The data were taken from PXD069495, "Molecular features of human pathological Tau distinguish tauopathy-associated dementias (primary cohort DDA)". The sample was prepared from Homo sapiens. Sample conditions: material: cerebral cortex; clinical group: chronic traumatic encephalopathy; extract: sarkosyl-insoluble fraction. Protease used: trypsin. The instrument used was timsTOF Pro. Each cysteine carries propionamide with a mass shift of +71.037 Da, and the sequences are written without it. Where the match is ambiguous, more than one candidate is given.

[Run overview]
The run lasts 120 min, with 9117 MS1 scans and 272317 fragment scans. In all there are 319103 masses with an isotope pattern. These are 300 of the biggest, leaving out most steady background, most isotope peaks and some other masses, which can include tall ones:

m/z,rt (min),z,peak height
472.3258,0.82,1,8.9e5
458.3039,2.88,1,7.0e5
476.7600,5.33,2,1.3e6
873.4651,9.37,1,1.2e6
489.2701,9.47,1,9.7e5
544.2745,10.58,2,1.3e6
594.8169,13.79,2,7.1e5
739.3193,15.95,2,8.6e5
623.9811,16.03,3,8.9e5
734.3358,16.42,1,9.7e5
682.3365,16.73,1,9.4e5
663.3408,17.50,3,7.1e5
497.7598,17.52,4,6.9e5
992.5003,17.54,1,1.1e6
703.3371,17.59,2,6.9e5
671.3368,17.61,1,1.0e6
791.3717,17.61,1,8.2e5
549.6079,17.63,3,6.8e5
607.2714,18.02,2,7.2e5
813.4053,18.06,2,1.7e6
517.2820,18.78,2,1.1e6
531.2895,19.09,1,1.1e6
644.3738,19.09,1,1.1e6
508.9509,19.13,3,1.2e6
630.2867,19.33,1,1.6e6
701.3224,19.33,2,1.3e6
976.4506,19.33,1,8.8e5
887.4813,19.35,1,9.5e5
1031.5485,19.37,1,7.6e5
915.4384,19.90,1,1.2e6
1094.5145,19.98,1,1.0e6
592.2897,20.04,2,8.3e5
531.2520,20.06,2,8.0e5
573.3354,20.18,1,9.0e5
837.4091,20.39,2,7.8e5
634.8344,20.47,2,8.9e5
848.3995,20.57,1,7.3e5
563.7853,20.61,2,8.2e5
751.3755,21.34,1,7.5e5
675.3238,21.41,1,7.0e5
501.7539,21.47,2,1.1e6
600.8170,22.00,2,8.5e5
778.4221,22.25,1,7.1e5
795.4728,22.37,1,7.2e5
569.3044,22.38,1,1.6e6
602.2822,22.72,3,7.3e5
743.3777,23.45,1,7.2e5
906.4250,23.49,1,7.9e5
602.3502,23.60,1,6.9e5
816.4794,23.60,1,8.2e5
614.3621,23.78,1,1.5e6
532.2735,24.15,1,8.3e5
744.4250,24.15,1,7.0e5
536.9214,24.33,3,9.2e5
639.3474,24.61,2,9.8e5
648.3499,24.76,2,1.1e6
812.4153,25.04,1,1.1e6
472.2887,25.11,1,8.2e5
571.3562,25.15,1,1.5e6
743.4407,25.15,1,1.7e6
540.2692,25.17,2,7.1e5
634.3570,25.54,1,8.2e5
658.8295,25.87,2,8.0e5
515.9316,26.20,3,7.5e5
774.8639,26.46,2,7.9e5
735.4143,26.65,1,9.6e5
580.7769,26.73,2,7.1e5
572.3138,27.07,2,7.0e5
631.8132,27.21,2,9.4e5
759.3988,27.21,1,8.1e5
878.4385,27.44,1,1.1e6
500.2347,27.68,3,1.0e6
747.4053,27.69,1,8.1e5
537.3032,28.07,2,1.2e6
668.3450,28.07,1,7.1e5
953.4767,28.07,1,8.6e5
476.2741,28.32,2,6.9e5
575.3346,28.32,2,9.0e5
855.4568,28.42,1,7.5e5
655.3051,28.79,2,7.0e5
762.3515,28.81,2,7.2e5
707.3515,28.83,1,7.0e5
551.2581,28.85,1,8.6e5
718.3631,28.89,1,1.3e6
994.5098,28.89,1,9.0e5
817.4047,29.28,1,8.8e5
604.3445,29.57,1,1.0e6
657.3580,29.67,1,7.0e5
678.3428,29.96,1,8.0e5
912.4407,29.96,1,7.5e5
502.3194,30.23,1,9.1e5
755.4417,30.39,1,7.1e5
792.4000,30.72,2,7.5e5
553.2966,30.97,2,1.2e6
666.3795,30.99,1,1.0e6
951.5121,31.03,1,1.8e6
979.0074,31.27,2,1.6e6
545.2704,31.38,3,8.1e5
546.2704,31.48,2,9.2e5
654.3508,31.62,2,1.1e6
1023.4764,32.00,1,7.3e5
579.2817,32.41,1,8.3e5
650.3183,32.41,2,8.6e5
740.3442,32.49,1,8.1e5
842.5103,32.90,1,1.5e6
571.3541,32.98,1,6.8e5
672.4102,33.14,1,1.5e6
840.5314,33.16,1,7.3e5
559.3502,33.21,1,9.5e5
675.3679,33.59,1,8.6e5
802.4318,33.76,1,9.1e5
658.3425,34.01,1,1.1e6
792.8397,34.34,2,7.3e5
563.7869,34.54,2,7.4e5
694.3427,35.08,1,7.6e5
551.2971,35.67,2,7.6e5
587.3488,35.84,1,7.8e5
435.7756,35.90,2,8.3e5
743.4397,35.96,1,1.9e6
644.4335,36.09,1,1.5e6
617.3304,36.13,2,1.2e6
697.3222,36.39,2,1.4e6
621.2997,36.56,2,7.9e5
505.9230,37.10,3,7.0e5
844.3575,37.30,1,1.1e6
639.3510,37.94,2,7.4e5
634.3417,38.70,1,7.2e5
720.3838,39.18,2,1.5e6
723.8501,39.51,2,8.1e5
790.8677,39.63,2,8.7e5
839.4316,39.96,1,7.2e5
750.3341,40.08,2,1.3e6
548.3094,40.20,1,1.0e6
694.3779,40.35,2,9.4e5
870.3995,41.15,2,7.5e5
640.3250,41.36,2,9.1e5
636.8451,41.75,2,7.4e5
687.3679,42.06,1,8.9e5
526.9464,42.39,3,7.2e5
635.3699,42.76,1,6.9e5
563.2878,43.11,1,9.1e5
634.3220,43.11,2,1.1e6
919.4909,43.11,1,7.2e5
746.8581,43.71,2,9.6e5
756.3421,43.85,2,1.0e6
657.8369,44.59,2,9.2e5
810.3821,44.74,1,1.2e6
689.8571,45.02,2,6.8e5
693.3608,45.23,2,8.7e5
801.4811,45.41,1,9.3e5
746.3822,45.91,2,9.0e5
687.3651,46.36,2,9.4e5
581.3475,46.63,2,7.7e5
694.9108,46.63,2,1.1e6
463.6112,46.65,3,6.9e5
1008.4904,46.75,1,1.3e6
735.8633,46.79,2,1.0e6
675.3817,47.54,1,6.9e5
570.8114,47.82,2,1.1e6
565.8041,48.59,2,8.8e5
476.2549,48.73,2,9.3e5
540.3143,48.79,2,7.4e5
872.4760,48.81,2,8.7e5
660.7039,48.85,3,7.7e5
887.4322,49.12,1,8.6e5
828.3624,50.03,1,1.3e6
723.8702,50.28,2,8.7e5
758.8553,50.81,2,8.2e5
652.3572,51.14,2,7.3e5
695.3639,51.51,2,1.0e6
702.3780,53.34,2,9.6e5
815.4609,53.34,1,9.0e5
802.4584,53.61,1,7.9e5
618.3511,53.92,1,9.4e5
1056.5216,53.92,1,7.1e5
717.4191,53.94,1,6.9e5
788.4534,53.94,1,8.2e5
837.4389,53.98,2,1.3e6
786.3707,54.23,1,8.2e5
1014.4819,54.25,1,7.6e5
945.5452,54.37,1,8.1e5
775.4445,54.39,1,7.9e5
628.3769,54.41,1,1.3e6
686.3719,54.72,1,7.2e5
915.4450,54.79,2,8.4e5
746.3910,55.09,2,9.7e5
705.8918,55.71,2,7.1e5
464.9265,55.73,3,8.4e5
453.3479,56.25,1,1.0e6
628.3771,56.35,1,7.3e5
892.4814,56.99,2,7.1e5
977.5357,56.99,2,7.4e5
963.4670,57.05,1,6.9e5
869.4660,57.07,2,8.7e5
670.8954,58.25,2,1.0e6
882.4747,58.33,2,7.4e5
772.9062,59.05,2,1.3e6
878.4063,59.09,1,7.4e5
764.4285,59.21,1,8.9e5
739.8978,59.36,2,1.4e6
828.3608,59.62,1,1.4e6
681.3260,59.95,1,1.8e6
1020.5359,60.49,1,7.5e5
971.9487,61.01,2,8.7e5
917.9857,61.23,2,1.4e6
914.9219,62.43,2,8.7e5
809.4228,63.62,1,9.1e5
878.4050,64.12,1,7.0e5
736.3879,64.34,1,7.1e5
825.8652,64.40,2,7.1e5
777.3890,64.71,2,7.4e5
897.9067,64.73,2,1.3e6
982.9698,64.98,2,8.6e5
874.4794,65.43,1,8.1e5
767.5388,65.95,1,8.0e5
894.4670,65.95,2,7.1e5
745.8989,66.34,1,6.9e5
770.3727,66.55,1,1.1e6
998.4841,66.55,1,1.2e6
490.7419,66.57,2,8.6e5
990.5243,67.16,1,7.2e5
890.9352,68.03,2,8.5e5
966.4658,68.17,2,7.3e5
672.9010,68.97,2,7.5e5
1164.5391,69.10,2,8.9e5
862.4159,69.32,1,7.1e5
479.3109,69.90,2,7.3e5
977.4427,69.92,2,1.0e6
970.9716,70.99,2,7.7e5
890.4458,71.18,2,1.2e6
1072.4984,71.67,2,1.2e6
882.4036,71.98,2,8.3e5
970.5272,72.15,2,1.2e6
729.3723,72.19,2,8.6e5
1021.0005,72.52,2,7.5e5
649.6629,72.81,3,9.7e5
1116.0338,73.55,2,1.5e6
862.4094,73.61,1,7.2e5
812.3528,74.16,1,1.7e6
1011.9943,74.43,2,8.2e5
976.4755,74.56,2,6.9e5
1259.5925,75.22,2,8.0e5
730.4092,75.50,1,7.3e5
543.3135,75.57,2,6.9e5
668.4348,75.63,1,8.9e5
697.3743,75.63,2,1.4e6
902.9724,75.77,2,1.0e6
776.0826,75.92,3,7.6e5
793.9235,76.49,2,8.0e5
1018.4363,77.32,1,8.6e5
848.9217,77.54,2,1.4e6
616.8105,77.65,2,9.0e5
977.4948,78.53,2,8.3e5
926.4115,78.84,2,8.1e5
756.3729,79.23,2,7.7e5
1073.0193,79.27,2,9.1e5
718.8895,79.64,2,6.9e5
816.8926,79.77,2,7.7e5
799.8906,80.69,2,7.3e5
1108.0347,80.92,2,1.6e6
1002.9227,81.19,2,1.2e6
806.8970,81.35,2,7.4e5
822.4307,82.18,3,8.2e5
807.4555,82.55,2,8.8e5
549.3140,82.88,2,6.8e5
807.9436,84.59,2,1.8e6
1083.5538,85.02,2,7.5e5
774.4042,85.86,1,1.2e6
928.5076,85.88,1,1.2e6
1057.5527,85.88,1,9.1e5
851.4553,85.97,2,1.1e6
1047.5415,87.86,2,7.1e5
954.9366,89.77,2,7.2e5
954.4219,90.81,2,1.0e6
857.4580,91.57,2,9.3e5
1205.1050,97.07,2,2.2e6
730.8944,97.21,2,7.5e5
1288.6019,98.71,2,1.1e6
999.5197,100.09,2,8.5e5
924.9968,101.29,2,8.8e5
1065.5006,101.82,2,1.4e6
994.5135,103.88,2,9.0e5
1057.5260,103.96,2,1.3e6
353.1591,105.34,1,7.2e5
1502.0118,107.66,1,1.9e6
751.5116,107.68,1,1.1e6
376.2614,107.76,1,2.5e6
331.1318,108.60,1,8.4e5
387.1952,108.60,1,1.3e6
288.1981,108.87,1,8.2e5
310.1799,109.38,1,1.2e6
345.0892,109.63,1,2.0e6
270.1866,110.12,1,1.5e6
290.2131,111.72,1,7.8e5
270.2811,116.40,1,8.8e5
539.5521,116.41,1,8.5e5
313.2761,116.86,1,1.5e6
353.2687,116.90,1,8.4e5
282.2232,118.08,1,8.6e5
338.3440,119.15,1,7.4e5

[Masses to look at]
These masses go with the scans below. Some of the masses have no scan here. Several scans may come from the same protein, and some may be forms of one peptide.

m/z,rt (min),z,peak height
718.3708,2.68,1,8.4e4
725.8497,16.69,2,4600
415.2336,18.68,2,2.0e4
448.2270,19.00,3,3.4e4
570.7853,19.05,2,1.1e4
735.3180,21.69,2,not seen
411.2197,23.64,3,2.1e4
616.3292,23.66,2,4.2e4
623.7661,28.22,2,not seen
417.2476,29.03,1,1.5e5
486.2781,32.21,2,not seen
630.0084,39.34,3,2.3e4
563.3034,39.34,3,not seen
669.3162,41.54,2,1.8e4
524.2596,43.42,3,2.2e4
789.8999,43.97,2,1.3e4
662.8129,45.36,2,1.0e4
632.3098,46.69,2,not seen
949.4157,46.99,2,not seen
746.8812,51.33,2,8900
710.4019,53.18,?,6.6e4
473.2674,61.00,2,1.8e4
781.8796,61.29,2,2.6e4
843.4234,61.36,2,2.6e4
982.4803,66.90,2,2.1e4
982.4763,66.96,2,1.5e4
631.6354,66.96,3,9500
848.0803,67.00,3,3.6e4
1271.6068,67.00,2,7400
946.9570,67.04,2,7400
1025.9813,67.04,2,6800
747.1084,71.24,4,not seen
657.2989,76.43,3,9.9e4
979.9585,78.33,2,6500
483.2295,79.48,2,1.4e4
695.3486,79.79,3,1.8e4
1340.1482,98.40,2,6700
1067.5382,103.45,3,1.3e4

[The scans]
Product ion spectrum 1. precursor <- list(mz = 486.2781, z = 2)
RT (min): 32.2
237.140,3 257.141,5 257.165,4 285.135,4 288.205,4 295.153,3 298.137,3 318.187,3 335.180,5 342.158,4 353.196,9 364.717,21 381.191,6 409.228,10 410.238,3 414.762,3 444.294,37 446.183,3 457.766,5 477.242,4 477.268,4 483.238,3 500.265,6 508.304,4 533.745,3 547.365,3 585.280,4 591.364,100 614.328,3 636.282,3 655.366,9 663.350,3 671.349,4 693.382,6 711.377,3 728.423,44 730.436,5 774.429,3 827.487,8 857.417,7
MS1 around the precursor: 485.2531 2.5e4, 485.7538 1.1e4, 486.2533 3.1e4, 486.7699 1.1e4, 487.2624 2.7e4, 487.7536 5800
Annotated peaks: 444.294 -> y(4), 591.364 -> y(5), 728.423 -> y(6), 364.717 -> y(6) 2+, 827.487 -> y(7), 457.766 -> y(8) 2+, 381.191 -> b(4), 585.280 -> b(6), 257.165 -> y(2)-NH3, 353.196 -> a(4), 477.268 -> prec-H2O 2+, 257.141 -> internal-HF-CO, 285.135 -> internal-HF, 342.158 -> internal-HFG
Candidate sequences:
1) GSVHFGLVR | 99%

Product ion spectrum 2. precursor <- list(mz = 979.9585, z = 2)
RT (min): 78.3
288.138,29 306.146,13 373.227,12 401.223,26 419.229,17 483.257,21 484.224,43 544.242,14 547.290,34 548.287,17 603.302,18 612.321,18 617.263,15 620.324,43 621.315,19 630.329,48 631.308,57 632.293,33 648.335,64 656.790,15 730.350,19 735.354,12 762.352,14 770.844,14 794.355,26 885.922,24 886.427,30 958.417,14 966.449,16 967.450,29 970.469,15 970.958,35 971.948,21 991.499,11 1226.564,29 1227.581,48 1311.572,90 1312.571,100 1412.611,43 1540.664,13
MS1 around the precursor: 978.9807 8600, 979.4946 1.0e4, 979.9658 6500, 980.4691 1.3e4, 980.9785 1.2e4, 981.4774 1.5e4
Annotated peaks: 484.224 -> y(3), 794.355 -> y(5), 1311.572 -> y(9), 1412.611 -> y(10), 770.844 -> y(11) 2+, 306.146 -> b(3), 419.229 -> b(4), 547.290 -> b(5), 648.335 -> b(6), 288.138 -> b(3)-H2O, 401.223 -> b(4)-H2O, 630.329 -> b(6)-H2O, 631.308 -> b(6)-NH3, 970.958 -> prec-H2O 2+, 1312.571 -> y(9) 13C
Candidate sequences:
1) AFSIQTPEQYYFCYK | 90%

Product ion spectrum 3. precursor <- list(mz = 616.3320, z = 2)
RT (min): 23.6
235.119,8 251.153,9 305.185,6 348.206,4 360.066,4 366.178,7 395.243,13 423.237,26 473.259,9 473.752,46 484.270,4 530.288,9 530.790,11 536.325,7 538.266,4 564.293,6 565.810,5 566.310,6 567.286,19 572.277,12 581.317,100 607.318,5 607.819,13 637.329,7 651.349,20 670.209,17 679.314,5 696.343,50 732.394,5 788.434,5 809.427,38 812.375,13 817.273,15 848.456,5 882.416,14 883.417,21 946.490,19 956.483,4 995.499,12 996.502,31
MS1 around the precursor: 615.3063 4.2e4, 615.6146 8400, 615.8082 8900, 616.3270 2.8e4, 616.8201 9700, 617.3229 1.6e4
Annotated peaks: 484.270 -> y(4), 581.317 -> y(5), 696.343 -> y(6), 809.427 -> y(7), 946.490 -> y(8), 473.752 -> y(8) 2+, 530.288 -> y(9) 2+, 565.810 -> y(10) 2+, 423.237 -> b(4), 536.325 -> b(5), 651.349 -> b(6), 564.293 -> y(5)-NH3, 679.314 -> y(6)-NH3, 395.243 -> a(4), 607.318 -> prec-H2O 2+, 607.819 -> prec-NH3 2+, 251.153 -> internal-IH, 366.178 -> internal-HID, 530.790 -> y(9) 2+ 13C, 566.310 -> y(10) 2+ 13C
Candidate sequences:
1) TAIHIDPATHR | 99%

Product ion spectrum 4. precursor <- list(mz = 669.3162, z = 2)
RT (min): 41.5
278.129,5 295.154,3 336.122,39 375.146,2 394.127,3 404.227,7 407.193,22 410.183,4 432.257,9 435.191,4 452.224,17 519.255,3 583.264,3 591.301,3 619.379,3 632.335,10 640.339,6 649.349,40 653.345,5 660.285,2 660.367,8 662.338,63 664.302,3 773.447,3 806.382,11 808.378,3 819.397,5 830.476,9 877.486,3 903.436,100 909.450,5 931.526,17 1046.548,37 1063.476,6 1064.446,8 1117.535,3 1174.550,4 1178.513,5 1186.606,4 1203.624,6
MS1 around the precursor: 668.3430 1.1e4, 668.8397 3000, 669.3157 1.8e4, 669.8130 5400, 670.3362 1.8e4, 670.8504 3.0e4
Annotated peaks: 404.227 -> y(3), 519.255 -> y(4), 632.335 -> y(5), 806.382 -> y(6), 903.436 -> y(7), 452.224 -> y(7) 2+, 1117.535 -> y(9), 1174.550 -> y(10), 336.122 -> b(3), 435.191 -> b(4), 407.193 -> a(4)
Candidate sequences:
1) YGDVPCLDQTR | 99%

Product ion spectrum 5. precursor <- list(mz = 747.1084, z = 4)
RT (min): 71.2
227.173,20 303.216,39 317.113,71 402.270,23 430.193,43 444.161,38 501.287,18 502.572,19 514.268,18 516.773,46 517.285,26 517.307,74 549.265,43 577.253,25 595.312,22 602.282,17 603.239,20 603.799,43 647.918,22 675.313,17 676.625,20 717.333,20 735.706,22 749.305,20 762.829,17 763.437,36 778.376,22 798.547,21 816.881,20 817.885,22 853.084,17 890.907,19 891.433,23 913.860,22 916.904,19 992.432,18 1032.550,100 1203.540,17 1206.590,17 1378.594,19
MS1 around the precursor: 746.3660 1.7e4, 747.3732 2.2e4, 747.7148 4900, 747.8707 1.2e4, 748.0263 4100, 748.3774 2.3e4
Annotated peaks: 303.216 -> y(2), 517.307 -> y(4), 763.437 -> y(6), 1032.550 -> y(9), 516.773 -> y(9) 2+, 1206.590 -> y(10), 603.799 -> y(10) 2+, 317.113 -> b(3), 430.193 -> b(4), 577.253 -> b(5), 816.881 -> b(14) 2+, 549.265 -> a(5)
Candidate sequences:
1) SNDLFPVHHLDNNEFCPGDFVVDKR | 90%

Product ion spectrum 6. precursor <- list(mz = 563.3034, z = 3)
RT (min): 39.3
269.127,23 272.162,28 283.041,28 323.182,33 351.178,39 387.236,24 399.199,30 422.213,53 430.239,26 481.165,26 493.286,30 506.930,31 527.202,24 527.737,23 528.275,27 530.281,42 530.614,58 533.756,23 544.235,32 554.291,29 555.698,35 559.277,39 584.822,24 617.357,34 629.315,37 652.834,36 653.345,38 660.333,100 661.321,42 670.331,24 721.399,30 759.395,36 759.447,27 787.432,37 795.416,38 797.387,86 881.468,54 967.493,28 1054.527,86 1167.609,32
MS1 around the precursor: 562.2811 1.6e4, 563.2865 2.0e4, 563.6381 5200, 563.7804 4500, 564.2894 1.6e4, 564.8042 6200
Annotated peaks: 430.239 -> y(4), 559.277 -> y(5), 660.333 -> y(6), 797.387 -> y(7), 399.199 -> y(7) 2+, 967.493 -> y(9), 1054.527 -> y(10), 1167.609 -> y(11), 652.834 -> y(12) 2+, 759.395 -> y(15) 2+, 721.399 -> b(8), 351.178 -> internal-GGVH
Candidate sequences:
1) VAGGVHISGLHTESAPR | 99%

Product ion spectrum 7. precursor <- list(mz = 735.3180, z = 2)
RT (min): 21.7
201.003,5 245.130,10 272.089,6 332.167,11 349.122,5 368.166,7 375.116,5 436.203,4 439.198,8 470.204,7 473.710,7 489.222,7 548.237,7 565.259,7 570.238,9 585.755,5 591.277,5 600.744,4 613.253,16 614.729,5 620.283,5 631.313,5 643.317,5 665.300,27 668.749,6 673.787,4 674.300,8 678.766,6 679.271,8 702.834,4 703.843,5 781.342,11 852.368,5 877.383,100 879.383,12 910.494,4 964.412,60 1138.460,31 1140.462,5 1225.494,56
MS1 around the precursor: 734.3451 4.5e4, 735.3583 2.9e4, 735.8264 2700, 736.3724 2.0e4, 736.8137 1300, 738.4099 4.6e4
Annotated peaks: 436.203 -> y(3), 665.300 -> y(5), 877.383 -> y(7), 439.198 -> y(7) 2+, 964.412 -> y(8), 1138.460 -> y(9), 1225.494 -> y(10), 613.253 -> y(10) 2+, 678.766 -> y(11) 2+, 245.130 -> b(2), 332.167 -> b(3), 473.710 -> y(8)-H2O 2+, 679.271 -> y(11) 2+ 13C
Candidate sequences:
1) IMSCSPDTQCSR | 99%

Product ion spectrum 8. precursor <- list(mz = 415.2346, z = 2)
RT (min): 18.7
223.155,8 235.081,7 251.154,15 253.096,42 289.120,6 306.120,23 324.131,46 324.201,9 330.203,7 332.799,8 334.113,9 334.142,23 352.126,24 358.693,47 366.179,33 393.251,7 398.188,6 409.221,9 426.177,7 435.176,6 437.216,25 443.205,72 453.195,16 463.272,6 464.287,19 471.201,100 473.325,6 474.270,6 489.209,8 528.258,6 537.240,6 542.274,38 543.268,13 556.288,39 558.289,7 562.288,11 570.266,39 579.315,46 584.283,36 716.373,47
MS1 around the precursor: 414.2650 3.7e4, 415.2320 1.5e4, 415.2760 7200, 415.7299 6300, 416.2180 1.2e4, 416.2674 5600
Annotated peaks: 579.315 -> y(5), 716.373 -> y(6), 358.693 -> y(6) 2+, 251.154 -> b(2), 398.188 -> b(3), 570.266 -> b(5), 562.288 -> y(5)-NH3, 223.155 -> a(2), 542.274 -> a(5)
Candidate sequences:
1) LHM(+15.99)ATLK | 40%
2) another sequence or form | 60%

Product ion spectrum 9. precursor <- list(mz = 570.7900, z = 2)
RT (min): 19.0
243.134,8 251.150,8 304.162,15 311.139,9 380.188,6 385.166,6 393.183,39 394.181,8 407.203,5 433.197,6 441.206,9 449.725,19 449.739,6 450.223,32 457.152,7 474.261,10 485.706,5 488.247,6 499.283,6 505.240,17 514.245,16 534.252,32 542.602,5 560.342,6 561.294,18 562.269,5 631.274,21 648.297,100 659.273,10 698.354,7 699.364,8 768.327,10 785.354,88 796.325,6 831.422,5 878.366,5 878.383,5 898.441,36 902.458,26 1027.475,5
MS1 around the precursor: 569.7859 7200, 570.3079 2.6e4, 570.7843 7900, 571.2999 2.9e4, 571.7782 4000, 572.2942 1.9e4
Annotated peaks: 304.162 -> y(2), 534.252 -> y(4), 648.297 -> y(5), 785.354 -> y(6), 393.183 -> y(6) 2+, 898.441 -> y(7), 449.725 -> y(7) 2+, 1027.475 -> y(8), 514.245 -> y(8) 2+, 243.134 -> b(2), 631.274 -> y(5)-NH3, 768.327 -> y(6)-NH3, 441.206 -> y(7)-NH3 2+, 505.240 -> y(8)-H2O 2+, 562.269 -> prec-NH3 2+, 251.150 -> internal-IH
Candidate sequences:
1) LEIHNTEER | 99%

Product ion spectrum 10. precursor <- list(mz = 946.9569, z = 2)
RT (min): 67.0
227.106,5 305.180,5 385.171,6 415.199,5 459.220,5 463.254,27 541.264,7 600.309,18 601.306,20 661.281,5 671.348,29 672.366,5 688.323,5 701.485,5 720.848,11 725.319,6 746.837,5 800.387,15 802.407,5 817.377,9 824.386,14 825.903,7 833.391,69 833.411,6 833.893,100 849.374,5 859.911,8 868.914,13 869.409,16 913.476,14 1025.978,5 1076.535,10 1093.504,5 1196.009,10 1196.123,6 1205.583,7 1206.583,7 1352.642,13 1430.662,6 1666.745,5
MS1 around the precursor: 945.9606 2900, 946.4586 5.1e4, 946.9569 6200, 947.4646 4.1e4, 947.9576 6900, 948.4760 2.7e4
Annotated peaks: 305.180 -> y(3), 463.254 -> y(5), 600.309 -> y(6), 671.348 -> y(7), 800.387 -> y(8), 913.476 -> y(9), 1076.535 -> y(10), 1205.583 -> y(11), 1352.642 -> y(12), 833.391 -> y(15) 2+, 868.914 -> y(16) 2+, 541.264 -> b(6), 688.323 -> b(7), 817.377 -> b(8), 1093.504 -> b(10), 1430.662 -> b(13), 824.386 -> y(15)-H2O 2+, 859.911 -> y(16)-H2O 2+, 385.171 -> internal-APES, 833.893 -> y(15) 2+ 13C, 869.409 -> y(16) 2+ 13C, 1206.583 -> y(11) 13C
Candidate sequences:
1) GVAPESFEYIEAHGTGTK | 99%

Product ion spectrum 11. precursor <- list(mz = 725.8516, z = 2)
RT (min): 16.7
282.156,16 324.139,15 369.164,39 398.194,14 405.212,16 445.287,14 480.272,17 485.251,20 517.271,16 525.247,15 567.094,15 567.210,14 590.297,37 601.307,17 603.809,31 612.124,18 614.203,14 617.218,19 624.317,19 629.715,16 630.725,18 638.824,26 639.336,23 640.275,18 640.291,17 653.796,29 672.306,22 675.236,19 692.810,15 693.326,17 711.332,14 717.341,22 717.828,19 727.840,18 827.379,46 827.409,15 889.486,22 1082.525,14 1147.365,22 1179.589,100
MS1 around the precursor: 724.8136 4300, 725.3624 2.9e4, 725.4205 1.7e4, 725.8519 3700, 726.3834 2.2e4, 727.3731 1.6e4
Annotated peaks: 827.379 -> y(7), 1082.525 -> y(10), 1179.589 -> y(11), 590.297 -> y(11) 2+, 638.824 -> y(12) 2+, 525.247 -> b(5), 624.317 -> b(6), 717.341 -> prec-NH3 2+
Candidate sequences:
1) CPPGVVPACHNSK | 99%

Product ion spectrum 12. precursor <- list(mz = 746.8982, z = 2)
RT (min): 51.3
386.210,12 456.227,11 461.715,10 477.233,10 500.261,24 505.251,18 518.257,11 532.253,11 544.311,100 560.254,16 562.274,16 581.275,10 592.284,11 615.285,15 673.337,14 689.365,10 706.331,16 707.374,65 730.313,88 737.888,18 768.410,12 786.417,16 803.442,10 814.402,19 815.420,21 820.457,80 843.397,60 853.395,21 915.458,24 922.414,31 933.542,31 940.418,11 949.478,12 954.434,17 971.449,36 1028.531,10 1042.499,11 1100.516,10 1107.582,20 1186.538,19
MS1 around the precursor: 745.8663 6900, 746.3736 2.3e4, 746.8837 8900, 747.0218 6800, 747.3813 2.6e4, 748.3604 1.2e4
Annotated peaks: 544.311 -> y(5), 707.374 -> y(6), 820.457 -> y(7), 933.542 -> y(8), 1107.582 -> y(9), 386.210 -> b(4), 560.254 -> b(5), 673.337 -> b(6), 786.417 -> b(7), 949.478 -> b(8), 689.365 -> y(6)-H2O, 803.442 -> y(7)-NH3, 768.410 -> b(7)-H2O, 1028.531 -> b(9)-H2O, 532.253 -> a(5), 737.888 -> prec-H2O 2+
Candidate sequences:
1) IGTNCIIYPVNSK | 90%

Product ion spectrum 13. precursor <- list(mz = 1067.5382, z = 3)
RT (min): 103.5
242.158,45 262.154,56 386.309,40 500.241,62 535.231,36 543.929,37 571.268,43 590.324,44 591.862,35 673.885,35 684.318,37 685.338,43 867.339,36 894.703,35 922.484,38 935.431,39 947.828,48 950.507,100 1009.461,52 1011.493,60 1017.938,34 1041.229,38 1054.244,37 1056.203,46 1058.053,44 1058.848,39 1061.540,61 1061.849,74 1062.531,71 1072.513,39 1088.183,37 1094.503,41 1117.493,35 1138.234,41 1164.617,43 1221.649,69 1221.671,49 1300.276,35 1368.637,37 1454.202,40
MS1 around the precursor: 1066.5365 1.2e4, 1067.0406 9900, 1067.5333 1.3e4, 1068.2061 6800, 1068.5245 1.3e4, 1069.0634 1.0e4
Annotated peaks: 262.154 -> y(2), 590.324 -> y(5), 950.507 -> y(8), 1164.617 -> y(10), 1221.649 -> y(11), 1009.461 -> b(9), 1061.540 -> prec-H2O 3+, 1061.849 -> prec-NH3 3+
Candidate sequences:
1) TGTFCSLDICLAQLEELGTLNVFQTVSR | 60%
2) another sequence or form | 40%

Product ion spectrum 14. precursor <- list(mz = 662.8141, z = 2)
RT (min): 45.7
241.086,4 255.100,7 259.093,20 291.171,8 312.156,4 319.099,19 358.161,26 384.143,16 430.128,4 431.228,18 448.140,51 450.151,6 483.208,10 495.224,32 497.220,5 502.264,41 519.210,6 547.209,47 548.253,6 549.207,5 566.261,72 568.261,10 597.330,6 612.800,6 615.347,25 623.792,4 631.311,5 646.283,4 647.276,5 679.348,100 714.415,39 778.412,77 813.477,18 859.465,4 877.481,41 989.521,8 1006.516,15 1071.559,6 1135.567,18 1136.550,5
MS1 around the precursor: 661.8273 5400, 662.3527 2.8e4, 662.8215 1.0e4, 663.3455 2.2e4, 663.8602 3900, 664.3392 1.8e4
Annotated peaks: 291.171 -> y(3), 495.224 -> y(5), 566.261 -> y(6), 679.348 -> y(7), 778.412 -> y(8), 877.481 -> y(9), 1006.516 -> y(10), 1135.567 -> y(11), 319.099 -> b(2), 448.140 -> b(3), 547.209 -> b(4), 646.283 -> b(5), 431.228 -> y(5)-CH4SO, 502.264 -> y(6)-CH4SO, 548.253 -> y(6)-H2O, 615.347 -> y(7)-CH4SO, 714.415 -> y(8)-CH4SO, 859.465 -> y(9)-H2O, 255.100 -> b(2)-CH4SO, 384.143 -> b(3)-CH4SO, 430.128 -> b(3)-H2O, 483.208 -> b(4)-CH4SO, 519.210 -> a(4), 259.093 -> internal-EE, 358.161 -> internal-EEV
Candidate sequences:
1) (+42.01)-M(+15.99)EEVVIAGM(+15.99)SGK | 99%

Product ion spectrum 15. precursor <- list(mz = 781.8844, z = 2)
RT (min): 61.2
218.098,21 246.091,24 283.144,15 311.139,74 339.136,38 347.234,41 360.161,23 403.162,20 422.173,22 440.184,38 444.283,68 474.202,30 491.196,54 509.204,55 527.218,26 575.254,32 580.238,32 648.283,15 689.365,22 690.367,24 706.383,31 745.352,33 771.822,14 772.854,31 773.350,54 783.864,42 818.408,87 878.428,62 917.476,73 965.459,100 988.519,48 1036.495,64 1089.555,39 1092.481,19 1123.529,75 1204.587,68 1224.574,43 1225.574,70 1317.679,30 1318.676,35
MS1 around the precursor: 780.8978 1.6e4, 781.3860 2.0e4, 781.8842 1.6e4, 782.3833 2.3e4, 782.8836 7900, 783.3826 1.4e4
Annotated peaks: 347.234 -> y(3), 444.283 -> y(4), 689.365 -> y(6), 818.408 -> y(7), 917.476 -> y(8), 988.519 -> y(9), 1089.555 -> y(10), 1204.587 -> y(11), 1317.679 -> y(12), 246.091 -> b(2), 474.202 -> b(4), 575.254 -> b(5), 745.352 -> b(7), 218.098 -> a(2), 403.162 -> internal-CLD, 1318.676 -> y(12) 13C
Candidate sequences:
1) ACLDTAVENMPSLK | 99%

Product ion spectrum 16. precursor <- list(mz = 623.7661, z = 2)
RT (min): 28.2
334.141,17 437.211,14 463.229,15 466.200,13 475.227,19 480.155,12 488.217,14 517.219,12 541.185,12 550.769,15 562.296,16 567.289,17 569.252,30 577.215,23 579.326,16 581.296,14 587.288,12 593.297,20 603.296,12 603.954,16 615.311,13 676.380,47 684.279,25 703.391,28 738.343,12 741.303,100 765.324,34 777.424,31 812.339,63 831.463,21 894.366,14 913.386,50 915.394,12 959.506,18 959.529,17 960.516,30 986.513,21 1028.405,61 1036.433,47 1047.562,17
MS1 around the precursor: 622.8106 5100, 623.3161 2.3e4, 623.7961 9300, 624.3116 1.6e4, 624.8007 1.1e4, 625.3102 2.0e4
Annotated peaks: 569.252 -> y(4), 684.279 -> y(5), 741.303 -> y(6), 812.339 -> y(7), 913.386 -> y(8), 1028.405 -> y(9), 334.141 -> b(3), 488.217 -> b(5)-H2O
Candidate sequences:
1) AFDTAGN(+0.98)GYCR | 99%

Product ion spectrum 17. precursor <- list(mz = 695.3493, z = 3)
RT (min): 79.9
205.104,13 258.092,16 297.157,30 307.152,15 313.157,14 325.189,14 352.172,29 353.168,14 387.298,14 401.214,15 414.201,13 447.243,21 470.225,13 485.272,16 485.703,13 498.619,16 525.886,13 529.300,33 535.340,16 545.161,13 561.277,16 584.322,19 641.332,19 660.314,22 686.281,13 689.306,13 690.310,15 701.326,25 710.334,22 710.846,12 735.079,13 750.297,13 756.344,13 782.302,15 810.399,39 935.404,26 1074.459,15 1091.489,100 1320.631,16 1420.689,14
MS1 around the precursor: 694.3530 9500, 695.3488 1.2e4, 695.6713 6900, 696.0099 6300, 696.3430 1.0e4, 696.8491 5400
Annotated peaks: 447.243 -> y(3), 561.277 -> y(4), 935.404 -> y(7), 1091.489 -> y(9), 710.334 -> y(12) 2+, 810.399 -> y(14) 2+, 352.172 -> b(3), 1074.459 -> y(9)-NH3, 701.326 -> y(12)-H2O 2+
Candidate sequences:
1) FGFLTVTNLGVENMNHYK | 90%

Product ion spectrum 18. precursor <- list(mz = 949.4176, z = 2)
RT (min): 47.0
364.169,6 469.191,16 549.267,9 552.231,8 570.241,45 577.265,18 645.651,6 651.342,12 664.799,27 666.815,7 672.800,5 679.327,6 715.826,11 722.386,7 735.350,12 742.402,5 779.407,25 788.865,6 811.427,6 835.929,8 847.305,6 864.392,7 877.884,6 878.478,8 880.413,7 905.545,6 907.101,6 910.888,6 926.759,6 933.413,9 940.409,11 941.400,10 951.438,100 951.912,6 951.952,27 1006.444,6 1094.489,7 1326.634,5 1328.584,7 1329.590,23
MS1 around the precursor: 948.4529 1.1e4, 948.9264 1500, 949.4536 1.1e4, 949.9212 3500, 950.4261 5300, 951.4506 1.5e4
Annotated peaks: 735.350 -> y(6), 864.392 -> y(7), 1094.489 -> y(9), 1328.584 -> y(11), 664.799 -> y(11) 2+, 788.865 -> y(13) 2+, 469.191 -> b(3), 570.241 -> b(4), 552.231 -> b(4)-H2O, 940.409 -> prec-H2O 2+
Candidate sequences:
1) FCFTPHTEEGCLSER | 90%

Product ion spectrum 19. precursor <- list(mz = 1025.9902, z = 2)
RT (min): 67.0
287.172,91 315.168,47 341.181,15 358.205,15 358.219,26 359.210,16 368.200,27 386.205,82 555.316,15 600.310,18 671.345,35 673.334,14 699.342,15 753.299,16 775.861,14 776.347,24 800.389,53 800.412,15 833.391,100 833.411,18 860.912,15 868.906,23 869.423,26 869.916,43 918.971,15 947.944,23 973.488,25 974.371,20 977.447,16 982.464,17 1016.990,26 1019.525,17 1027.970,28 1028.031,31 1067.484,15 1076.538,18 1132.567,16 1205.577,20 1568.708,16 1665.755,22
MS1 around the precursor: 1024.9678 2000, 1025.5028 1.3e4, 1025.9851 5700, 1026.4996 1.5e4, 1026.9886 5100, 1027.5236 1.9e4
Against scan 10, the neutral mass is about 158.07 Da heavier. The two peak together, so the shorter may have broken off the longer in the ion source. Shared peaks include scan 10's y(6), y(7), y(8), y(10), y(11), y(15) 2+ and y(16) 2+. Moved by the same mass: scan 10's b(6) to 699.342 (b(8) here).
Annotated peaks: 600.310 -> y(6), 671.345 -> y(7), 800.389 -> y(8), 1076.538 -> y(10), 1205.577 -> y(11), 1568.708 -> y(14), 1665.755 -> y(15), 833.391 -> y(15) 2+, 868.906 -> y(16) 2+, 982.464 -> y(19) 2+, 315.168 -> b(4), 386.205 -> b(5), 699.342 -> b(8), 287.172 -> y(3)-H2O, 775.861 -> y(14)-H2O 2+, 776.347 -> y(14)-NH3 2+, 368.200 -> b(5)-H2O, 358.205 -> a(5), 1016.990 -> prec-H2O 2+
Candidate sequences:
1) SAGVAPESFEYIEAHGTGTK | 99%

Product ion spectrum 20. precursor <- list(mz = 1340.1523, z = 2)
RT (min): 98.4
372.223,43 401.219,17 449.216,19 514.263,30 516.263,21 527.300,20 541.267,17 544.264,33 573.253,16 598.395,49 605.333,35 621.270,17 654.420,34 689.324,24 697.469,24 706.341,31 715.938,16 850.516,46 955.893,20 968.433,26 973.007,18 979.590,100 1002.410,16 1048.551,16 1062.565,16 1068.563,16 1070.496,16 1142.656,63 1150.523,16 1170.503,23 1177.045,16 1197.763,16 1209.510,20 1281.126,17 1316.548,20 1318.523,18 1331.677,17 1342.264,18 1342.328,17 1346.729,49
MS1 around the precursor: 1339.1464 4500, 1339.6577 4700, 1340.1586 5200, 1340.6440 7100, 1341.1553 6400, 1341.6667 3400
Annotated peaks: 372.223 -> y(4), 598.395 -> y(6), 697.469 -> y(7), 979.590 -> y(10), 1142.656 -> y(11), 1346.729 -> y(13), 706.341 -> b(7), 968.433 -> b(9), 1170.503 -> b(11), 541.267 -> b(6)-H2O
Candidate sequences:
1) VSDSGLFFDDSYGFYPGQVLIGPAK | 90%

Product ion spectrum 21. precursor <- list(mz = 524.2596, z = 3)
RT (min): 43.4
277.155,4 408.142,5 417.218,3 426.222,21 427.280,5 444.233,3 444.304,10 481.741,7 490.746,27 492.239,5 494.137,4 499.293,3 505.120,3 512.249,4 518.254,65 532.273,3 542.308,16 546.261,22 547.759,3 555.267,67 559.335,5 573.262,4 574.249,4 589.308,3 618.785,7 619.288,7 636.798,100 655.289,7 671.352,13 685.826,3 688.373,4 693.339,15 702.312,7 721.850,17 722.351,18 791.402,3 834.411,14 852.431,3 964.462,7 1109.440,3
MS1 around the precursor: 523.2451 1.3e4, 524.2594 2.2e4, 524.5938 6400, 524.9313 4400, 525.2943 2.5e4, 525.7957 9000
Annotated peaks: 444.304 -> y(3), 559.335 -> y(4), 688.373 -> y(5), 426.222 -> y(6) 2+, 490.746 -> y(7) 2+, 555.267 -> y(8) 2+, 636.798 -> y(9) 2+, 693.339 -> y(10) 2+, 721.850 -> y(11) 2+, 427.280 -> y(3)-NH3, 542.308 -> y(4)-NH3, 671.352 -> y(5)-NH3, 834.411 -> y(6)-NH3, 417.218 -> y(6)-H2O 2+, 481.741 -> y(7)-H2O 2+, 546.261 -> y(8)-H2O 2+, 573.262 -> b(5)-H2O, 574.249 -> b(5)-NH3, 702.312 -> b(6)-H2O, 1109.440 -> b(9)-H2O, 518.254 -> prec-H2O 3+, 277.155 -> internal-IY, 408.142 -> internal-YED, 722.351 -> y(11) 2+ 13C
Candidate sequences:
1) QGIYEEYEDIRR | 99%

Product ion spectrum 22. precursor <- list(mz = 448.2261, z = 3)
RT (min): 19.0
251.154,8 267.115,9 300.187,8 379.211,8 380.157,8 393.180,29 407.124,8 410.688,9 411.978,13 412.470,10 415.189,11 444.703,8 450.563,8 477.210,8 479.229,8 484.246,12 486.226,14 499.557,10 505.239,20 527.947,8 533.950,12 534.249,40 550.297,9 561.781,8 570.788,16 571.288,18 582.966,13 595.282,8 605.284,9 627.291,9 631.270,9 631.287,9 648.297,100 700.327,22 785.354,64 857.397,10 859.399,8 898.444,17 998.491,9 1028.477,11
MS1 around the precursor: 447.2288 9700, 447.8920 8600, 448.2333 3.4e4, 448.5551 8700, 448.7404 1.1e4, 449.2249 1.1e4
Relative to scan 9, the neutral mass is about 202.09 Da heavier. Recurring here: scan 9's y(4), y(5), y(6), y(6) 2+ and y(7).
Annotated peaks: 534.249 -> y(4), 648.297 -> y(5), 785.354 -> y(6), 393.180 -> y(6) 2+, 898.444 -> y(7), 570.788 -> y(9) 2+, 415.189 -> y(3)-H2O, 631.270 -> y(5)-NH3, 505.239 -> y(8)-H2O 2+, 561.781 -> y(9)-H2O 2+, 571.288 -> y(9) 2+ 13C
Candidate sequences:
1) TTLEIHNTEER | 99%

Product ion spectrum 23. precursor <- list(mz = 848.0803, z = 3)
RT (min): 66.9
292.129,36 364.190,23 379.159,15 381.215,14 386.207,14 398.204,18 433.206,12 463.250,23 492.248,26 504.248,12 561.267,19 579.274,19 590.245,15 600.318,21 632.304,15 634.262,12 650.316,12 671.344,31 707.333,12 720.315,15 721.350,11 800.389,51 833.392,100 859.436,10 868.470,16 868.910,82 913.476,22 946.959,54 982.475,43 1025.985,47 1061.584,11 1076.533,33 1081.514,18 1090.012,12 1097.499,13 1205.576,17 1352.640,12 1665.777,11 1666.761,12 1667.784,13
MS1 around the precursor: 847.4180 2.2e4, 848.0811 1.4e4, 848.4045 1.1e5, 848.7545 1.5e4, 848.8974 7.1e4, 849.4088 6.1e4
Compared with scan 19, the neutral mass is about 491.25 Da heavier. Recurring here: that scan's y(7), y(8), y(10), y(11), y(15), y(15) 2+, y(16) 2+ and y(19) 2+.
Annotated peaks: 463.250 -> y(5), 600.318 -> y(6), 671.344 -> y(7), 800.389 -> y(8), 913.476 -> y(9), 1076.533 -> y(10), 1205.576 -> y(11), 1352.640 -> y(12), 1665.777 -> y(15), 833.392 -> y(15) 2+, 868.910 -> y(16) 2+, 946.959 -> y(18) 2+, 982.475 -> y(19) 2+, 1025.985 -> y(20) 2+, 1090.012 -> y(21) 2+, 364.190 -> b(3), 492.248 -> b(4), 579.274 -> b(5), 650.316 -> b(6), 707.333 -> b(7), 1081.514 -> y(21)-NH3 2+, 561.267 -> b(5)-H2O, 632.304 -> b(6)-H2O, 859.436 -> b(9)-H2O, 292.129 -> internal-YQ, 379.159 -> internal-YQS, 590.245 -> internal-PESFE
Candidate sequences:
1) SLYQSAGVAPESFEYIEAHGTGTK | 99%

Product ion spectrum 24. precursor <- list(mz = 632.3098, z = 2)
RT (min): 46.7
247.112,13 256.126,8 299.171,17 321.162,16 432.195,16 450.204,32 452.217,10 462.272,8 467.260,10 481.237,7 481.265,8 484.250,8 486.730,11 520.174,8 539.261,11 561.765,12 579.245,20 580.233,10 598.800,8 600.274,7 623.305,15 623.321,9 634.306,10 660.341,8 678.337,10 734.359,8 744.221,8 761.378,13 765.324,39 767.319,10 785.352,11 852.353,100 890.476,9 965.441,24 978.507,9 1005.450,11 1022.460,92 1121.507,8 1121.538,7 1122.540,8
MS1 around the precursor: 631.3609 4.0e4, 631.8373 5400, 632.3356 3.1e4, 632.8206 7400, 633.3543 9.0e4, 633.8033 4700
Annotated peaks: 321.162 -> y(2), 450.204 -> y(3), 579.245 -> y(4), 765.324 -> y(5), 852.353 -> y(6), 965.441 -> y(7), 1022.460 -> y(8), 1121.538 -> y(9), 299.171 -> b(4), 432.195 -> y(3)-H2O, 623.305 -> prec-H2O 2+, 1122.540 -> y(9) 13C
Candidate sequences:
1) AAVGLSWEECK | 99%

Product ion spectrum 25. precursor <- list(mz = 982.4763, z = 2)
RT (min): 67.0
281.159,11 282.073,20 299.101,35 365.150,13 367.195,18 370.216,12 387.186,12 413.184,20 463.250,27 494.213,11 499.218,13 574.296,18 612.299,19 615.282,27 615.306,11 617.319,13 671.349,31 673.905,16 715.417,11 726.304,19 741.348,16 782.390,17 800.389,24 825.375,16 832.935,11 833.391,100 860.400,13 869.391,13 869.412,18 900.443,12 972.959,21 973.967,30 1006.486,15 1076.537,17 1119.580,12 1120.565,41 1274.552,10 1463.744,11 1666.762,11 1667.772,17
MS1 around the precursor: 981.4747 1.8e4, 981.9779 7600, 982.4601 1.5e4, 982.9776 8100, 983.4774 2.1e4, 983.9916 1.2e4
Against scan 10, this peptide measures about 71.04 Da heavier. Recurring here: that scan's y(5), y(7), y(8), y(10) and y(15) 2+. Moved by the same mass: scan 10's b(6) to 612.299 (b(7) here).
Annotated peaks: 463.250 -> y(5), 671.349 -> y(7), 800.389 -> y(8), 1076.537 -> y(10), 833.391 -> y(15) 2+, 612.299 -> b(7), 860.400 -> y(16)-NH3 2+, 281.159 -> b(4)-H2O, 973.967 -> prec-NH3 2+
Candidate sequences:
1) AGVAPESFEYIEAHGTGTK | 90%

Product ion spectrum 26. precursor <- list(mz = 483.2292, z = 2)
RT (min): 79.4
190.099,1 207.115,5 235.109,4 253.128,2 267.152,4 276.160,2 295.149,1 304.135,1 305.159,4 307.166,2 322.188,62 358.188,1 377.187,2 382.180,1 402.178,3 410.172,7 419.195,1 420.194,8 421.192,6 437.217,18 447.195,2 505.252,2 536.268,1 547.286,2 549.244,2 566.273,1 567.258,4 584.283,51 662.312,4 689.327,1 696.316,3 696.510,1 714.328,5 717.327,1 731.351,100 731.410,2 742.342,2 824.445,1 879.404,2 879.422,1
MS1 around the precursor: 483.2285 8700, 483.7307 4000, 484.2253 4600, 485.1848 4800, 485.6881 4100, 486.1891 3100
Annotated peaks: 322.188 -> y(2), 437.217 -> y(3), 584.283 -> y(4), 731.351 -> y(5), 235.109 -> b(2), 382.180 -> b(3), 305.159 -> y(2)-NH3, 420.194 -> y(3)-NH3, 566.273 -> y(4)-H2O, 567.258 -> y(4)-NH3, 714.328 -> y(5)-NH3, 207.115 -> a(2), 410.172 -> internal-FFD
Candidate sequences:
1) SFFFDFR | 98%

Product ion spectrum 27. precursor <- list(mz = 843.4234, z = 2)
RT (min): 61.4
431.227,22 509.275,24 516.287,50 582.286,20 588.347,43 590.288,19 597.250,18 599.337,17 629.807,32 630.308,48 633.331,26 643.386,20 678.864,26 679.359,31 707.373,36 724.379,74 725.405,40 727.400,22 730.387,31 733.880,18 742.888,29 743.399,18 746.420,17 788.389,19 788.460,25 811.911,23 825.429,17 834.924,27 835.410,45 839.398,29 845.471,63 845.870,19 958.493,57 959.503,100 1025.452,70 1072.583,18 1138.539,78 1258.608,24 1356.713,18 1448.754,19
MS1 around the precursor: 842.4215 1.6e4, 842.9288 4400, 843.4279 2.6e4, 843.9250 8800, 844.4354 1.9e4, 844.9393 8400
Annotated peaks: 839.398 -> y(8), 1025.452 -> y(10), 1138.539 -> y(11), 643.386 -> b(6)-H2O, 834.924 -> prec-NH3 2+
Candidate sequences:
1) VYATILN(+0.98)AGTNTDGFK | 40%
2) another sequence or form | 60%

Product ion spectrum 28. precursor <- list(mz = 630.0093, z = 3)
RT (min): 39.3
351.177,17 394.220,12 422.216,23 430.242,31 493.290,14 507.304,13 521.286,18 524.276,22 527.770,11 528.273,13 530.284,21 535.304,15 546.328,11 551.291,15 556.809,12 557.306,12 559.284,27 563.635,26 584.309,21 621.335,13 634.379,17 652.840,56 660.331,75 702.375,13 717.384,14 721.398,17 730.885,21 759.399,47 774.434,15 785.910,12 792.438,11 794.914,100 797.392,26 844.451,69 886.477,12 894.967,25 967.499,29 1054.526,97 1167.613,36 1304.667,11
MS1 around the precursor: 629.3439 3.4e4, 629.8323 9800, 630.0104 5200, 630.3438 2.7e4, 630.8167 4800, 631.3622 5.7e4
Against scan 6, this peptide measures about 200.12 Da heavier. Shared peaks include that scan's y(5), y(6), y(7), y(9), y(10), y(11), y(12) 2+ and y(15) 2+.
Annotated peaks: 430.242 -> y(4), 559.284 -> y(5), 660.331 -> y(6), 797.392 -> y(7), 967.499 -> y(9), 1054.526 -> y(10), 527.770 -> y(10) 2+, 1167.613 -> y(11), 584.309 -> y(11) 2+, 1304.667 -> y(12), 652.840 -> y(12) 2+, 702.375 -> y(13) 2+, 730.885 -> y(14) 2+, 759.399 -> y(15) 2+, 794.914 -> y(16) 2+, 844.451 -> y(17) 2+, 894.967 -> y(18) 2+, 721.398 -> b(8), 785.910 -> y(16)-H2O 2+, 351.177 -> internal-GGVH, 528.273 -> y(10) 2+ 13C
Candidate sequences:
1) VTVAGGVHISGLHTESAPR | 99%

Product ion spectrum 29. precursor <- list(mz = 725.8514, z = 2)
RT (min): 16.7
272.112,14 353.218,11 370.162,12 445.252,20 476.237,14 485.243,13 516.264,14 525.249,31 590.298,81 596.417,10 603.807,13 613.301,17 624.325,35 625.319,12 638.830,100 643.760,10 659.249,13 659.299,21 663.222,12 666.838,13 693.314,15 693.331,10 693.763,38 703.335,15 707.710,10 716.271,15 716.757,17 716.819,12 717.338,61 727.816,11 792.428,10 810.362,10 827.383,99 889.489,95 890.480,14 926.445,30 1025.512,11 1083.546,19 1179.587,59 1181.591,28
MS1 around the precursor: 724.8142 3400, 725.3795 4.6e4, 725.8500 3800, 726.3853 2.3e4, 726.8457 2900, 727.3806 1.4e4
Same precursor as scan 11 and at about the same time. The peaks in common include that scan's b(5), b(6), y(7), y(11), y(11) 2+ and y(12) 2+.
Annotated peaks: 485.243 -> y(4), 659.299 -> y(5), 827.383 -> y(7), 926.445 -> y(8), 1025.512 -> y(9), 1179.587 -> y(11), 590.298 -> y(11) 2+, 638.830 -> y(12) 2+, 272.112 -> b(2), 525.249 -> b(5), 624.325 -> b(6), 810.362 -> y(7)-NH3, 717.338 -> prec-NH3 2+, 353.218 -> internal-PGVV
Candidate sequences:
1) CPPGVVPACHNSK | 99%

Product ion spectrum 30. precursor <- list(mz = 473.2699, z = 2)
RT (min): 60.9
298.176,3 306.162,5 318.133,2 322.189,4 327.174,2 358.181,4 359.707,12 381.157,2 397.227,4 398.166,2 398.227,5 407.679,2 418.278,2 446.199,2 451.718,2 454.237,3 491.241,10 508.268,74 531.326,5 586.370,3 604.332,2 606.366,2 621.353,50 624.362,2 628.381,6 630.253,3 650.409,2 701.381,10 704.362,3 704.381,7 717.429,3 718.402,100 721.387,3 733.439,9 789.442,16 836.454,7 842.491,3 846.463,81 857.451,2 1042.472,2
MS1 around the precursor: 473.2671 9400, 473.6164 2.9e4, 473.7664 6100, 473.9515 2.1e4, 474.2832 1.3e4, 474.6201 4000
Annotated peaks: 322.189 -> y(2), 508.268 -> y(3), 621.353 -> y(4), 718.402 -> y(5), 359.707 -> y(5) 2+, 789.442 -> y(6), 846.463 -> y(7), 491.241 -> y(3)-NH3, 604.332 -> y(4)-NH3, 701.381 -> y(5)-NH3, 397.227 -> internal-PIW
Candidate sequences:
1) VGAPIWFR | 99%

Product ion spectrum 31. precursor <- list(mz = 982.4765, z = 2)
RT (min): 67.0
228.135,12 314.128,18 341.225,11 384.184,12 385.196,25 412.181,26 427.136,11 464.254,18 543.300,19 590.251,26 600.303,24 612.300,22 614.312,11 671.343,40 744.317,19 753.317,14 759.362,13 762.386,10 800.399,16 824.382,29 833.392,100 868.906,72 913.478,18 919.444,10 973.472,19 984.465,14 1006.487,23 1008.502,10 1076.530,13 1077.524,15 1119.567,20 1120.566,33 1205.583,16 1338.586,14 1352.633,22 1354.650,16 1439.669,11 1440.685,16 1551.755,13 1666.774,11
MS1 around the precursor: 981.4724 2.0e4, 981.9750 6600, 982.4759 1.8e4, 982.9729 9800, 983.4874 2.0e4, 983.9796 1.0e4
Same precursor as scan 25 and at about the same time. Recurring here: that scan's b(7), y(7), y(8), y(10) and y(15) 2+.
Annotated peaks: 600.303 -> y(6), 671.343 -> y(7), 800.399 -> y(8), 913.478 -> y(9), 1076.530 -> y(10), 1205.583 -> y(11), 1352.633 -> y(12), 1439.669 -> y(13), 833.392 -> y(15) 2+, 868.906 -> y(16) 2+, 228.135 -> b(3), 612.300 -> b(7), 759.362 -> b(8), 824.382 -> y(15)-H2O 2+, 973.472 -> prec-H2O 2+, 1077.524 -> y(10) 13C, 1440.685 -> y(13) 13C
Candidate sequences:
1) AGVAPESFEYIEAHGTGTK | 99%

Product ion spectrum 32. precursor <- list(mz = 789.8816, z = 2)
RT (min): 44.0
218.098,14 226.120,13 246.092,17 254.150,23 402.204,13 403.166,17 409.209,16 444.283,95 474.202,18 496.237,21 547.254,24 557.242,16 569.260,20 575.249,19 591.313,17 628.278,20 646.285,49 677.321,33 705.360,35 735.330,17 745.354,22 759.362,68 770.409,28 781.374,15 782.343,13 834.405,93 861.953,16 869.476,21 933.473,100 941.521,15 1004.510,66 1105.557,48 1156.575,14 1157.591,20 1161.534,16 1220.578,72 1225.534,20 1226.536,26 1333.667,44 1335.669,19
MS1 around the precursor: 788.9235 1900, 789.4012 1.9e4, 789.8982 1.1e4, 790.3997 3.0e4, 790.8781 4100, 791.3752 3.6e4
Compared with scan 15, the neutral mass is about 15.99 Da heavier. The peaks in common include that scan's b(2), b(4), b(5), b(7) and y(4). Moved by the same mass: that scan's y(6) to 705.360, y(7) to 834.405, y(8) to 933.473, y(9) to 1004.510, y(10) to 1105.557.
Annotated peaks: 444.283 -> y(4), 591.313 -> y(5), 705.360 -> y(6), 834.405 -> y(7), 933.473 -> y(8), 1004.510 -> y(9), 1105.557 -> y(10), 1220.578 -> y(11), 1333.667 -> y(12), 246.092 -> b(2), 474.202 -> b(4), 575.249 -> b(5), 646.285 -> b(6), 745.354 -> b(7), 770.409 -> y(7)-CH4SO, 869.476 -> y(8)-CH4SO, 557.242 -> b(5)-H2O, 628.278 -> b(6)-H2O, 218.098 -> a(2), 547.254 -> a(5), 781.374 -> prec-NH3 2+, 403.166 -> internal-CLD
Candidate sequences:
1) ACLDTAVENM(+15.99)PSLK | 99%

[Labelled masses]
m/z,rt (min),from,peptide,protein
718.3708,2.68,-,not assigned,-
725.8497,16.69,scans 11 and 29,CPPGVVPACHNSK,FASN
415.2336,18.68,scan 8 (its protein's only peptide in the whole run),LHM(+15.99)ATLK (only a guess),"STARD7, if the peptide is right (rests on one peptide)"
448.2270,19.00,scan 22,TTLEIHNTEER,PTPN9
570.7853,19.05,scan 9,LEIHNTEER,PTPN9
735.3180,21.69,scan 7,IMSCSPDTQCSR,UBE2O
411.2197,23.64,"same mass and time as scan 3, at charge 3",TAIHIDPATHR,FASN
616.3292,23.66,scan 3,TAIHIDPATHR,FASN
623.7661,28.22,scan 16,AFDTAGN(+0.98)GYCR,FASN
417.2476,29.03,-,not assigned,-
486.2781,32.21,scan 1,GSVHFGLVR,UBE2O
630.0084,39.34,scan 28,VTVAGGVHISGLHTESAPR,FASN
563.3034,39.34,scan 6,VAGGVHISGLHTESAPR,FASN
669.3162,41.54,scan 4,YGDVPCLDQTR,PTPN9
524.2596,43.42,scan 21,QGIYEEYEDIRR,PTPN9
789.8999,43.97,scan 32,ACLDTAVENM(+15.99)PSLK,FASN
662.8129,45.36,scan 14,(+42.01)-M(+15.99)EEVVIAGM(+15.99)SGK,FASN
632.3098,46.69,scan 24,AAVGLSWEECK,FASN
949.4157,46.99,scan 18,FCFTPHTEEGCLSER,FASN
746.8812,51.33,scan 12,IGTNCIIYPVNSK,UBE2O
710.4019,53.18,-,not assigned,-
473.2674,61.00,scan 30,VGAPIWFR,PTPN9
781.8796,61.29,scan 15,ACLDTAVENMPSLK,FASN
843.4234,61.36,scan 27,VYATILN(+0.98)AGTNTDGFK (only a guess),"FASN, if the peptide is right"
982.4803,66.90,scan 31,AGVAPESFEYIEAHGTGTK,FASN
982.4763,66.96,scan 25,AGVAPESFEYIEAHGTGTK,FASN
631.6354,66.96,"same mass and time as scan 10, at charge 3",GVAPESFEYIEAHGTGTK,FASN
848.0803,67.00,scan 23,SLYQSAGVAPESFEYIEAHGTGTK,FASN
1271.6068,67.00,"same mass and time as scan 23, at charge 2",SLYQSAGVAPESFEYIEAHGTGTK,FASN
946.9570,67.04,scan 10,GVAPESFEYIEAHGTGTK,FASN
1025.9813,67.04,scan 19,SAGVAPESFEYIEAHGTGTK,FASN
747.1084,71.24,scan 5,SNDLFPVHHLDNNEFCPGDFVVDKR,UBE2O
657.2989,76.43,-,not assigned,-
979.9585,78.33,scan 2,AFSIQTPEQYYFCYK,PTPN9
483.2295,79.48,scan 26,SFFFDFR,FASN
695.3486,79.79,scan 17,FGFLTVTNLGVENMNHYK,PTPN9
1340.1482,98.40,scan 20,VSDSGLFFDDSYGFYPGQVLIGPAK,UBE2O
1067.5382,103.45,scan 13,TGTFCSLDICLAQLEELGTLNVFQTVSR (uncertain),"PTPN9, if the peptide is right"

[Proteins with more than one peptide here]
- Scans 1, 5, 7, 12 and 20: 5 peptides of (E3-independent) E2 ubiquitin-conjugating enzyme (UBE2O, Q9C0C9). These scans cover residues 72-80, 178-190, 247-271, 397-408 and 570-594 of its 1292 residues.
- Scans 2, 4, 9, 17, 21, 22 and 30: 7 peptides of Tyrosine-protein phosphatase non-receptor type 9 (PTPN9, P43378). These scans cover residues 189-196, 301-312, 333-343, 426-443, 445-455 and 555-569 of its 593 residues. Scan 13 may belong here too.
- Scans 3, 6, 10, 11, 14, 15, 16, 18, 19, 23, 24, 25, 26, 28, 29, 31 and 32: 14 peptides of Fatty acid synthase (FASN, P49327). These scans cover residues 1-12, 145-151, 214-224, 275-298, 621-631, 634-646, 1053-1063, 1086-1104, 1117-1131 and 1226-1239 of its 2511 residues. Scan 27 may belong here too.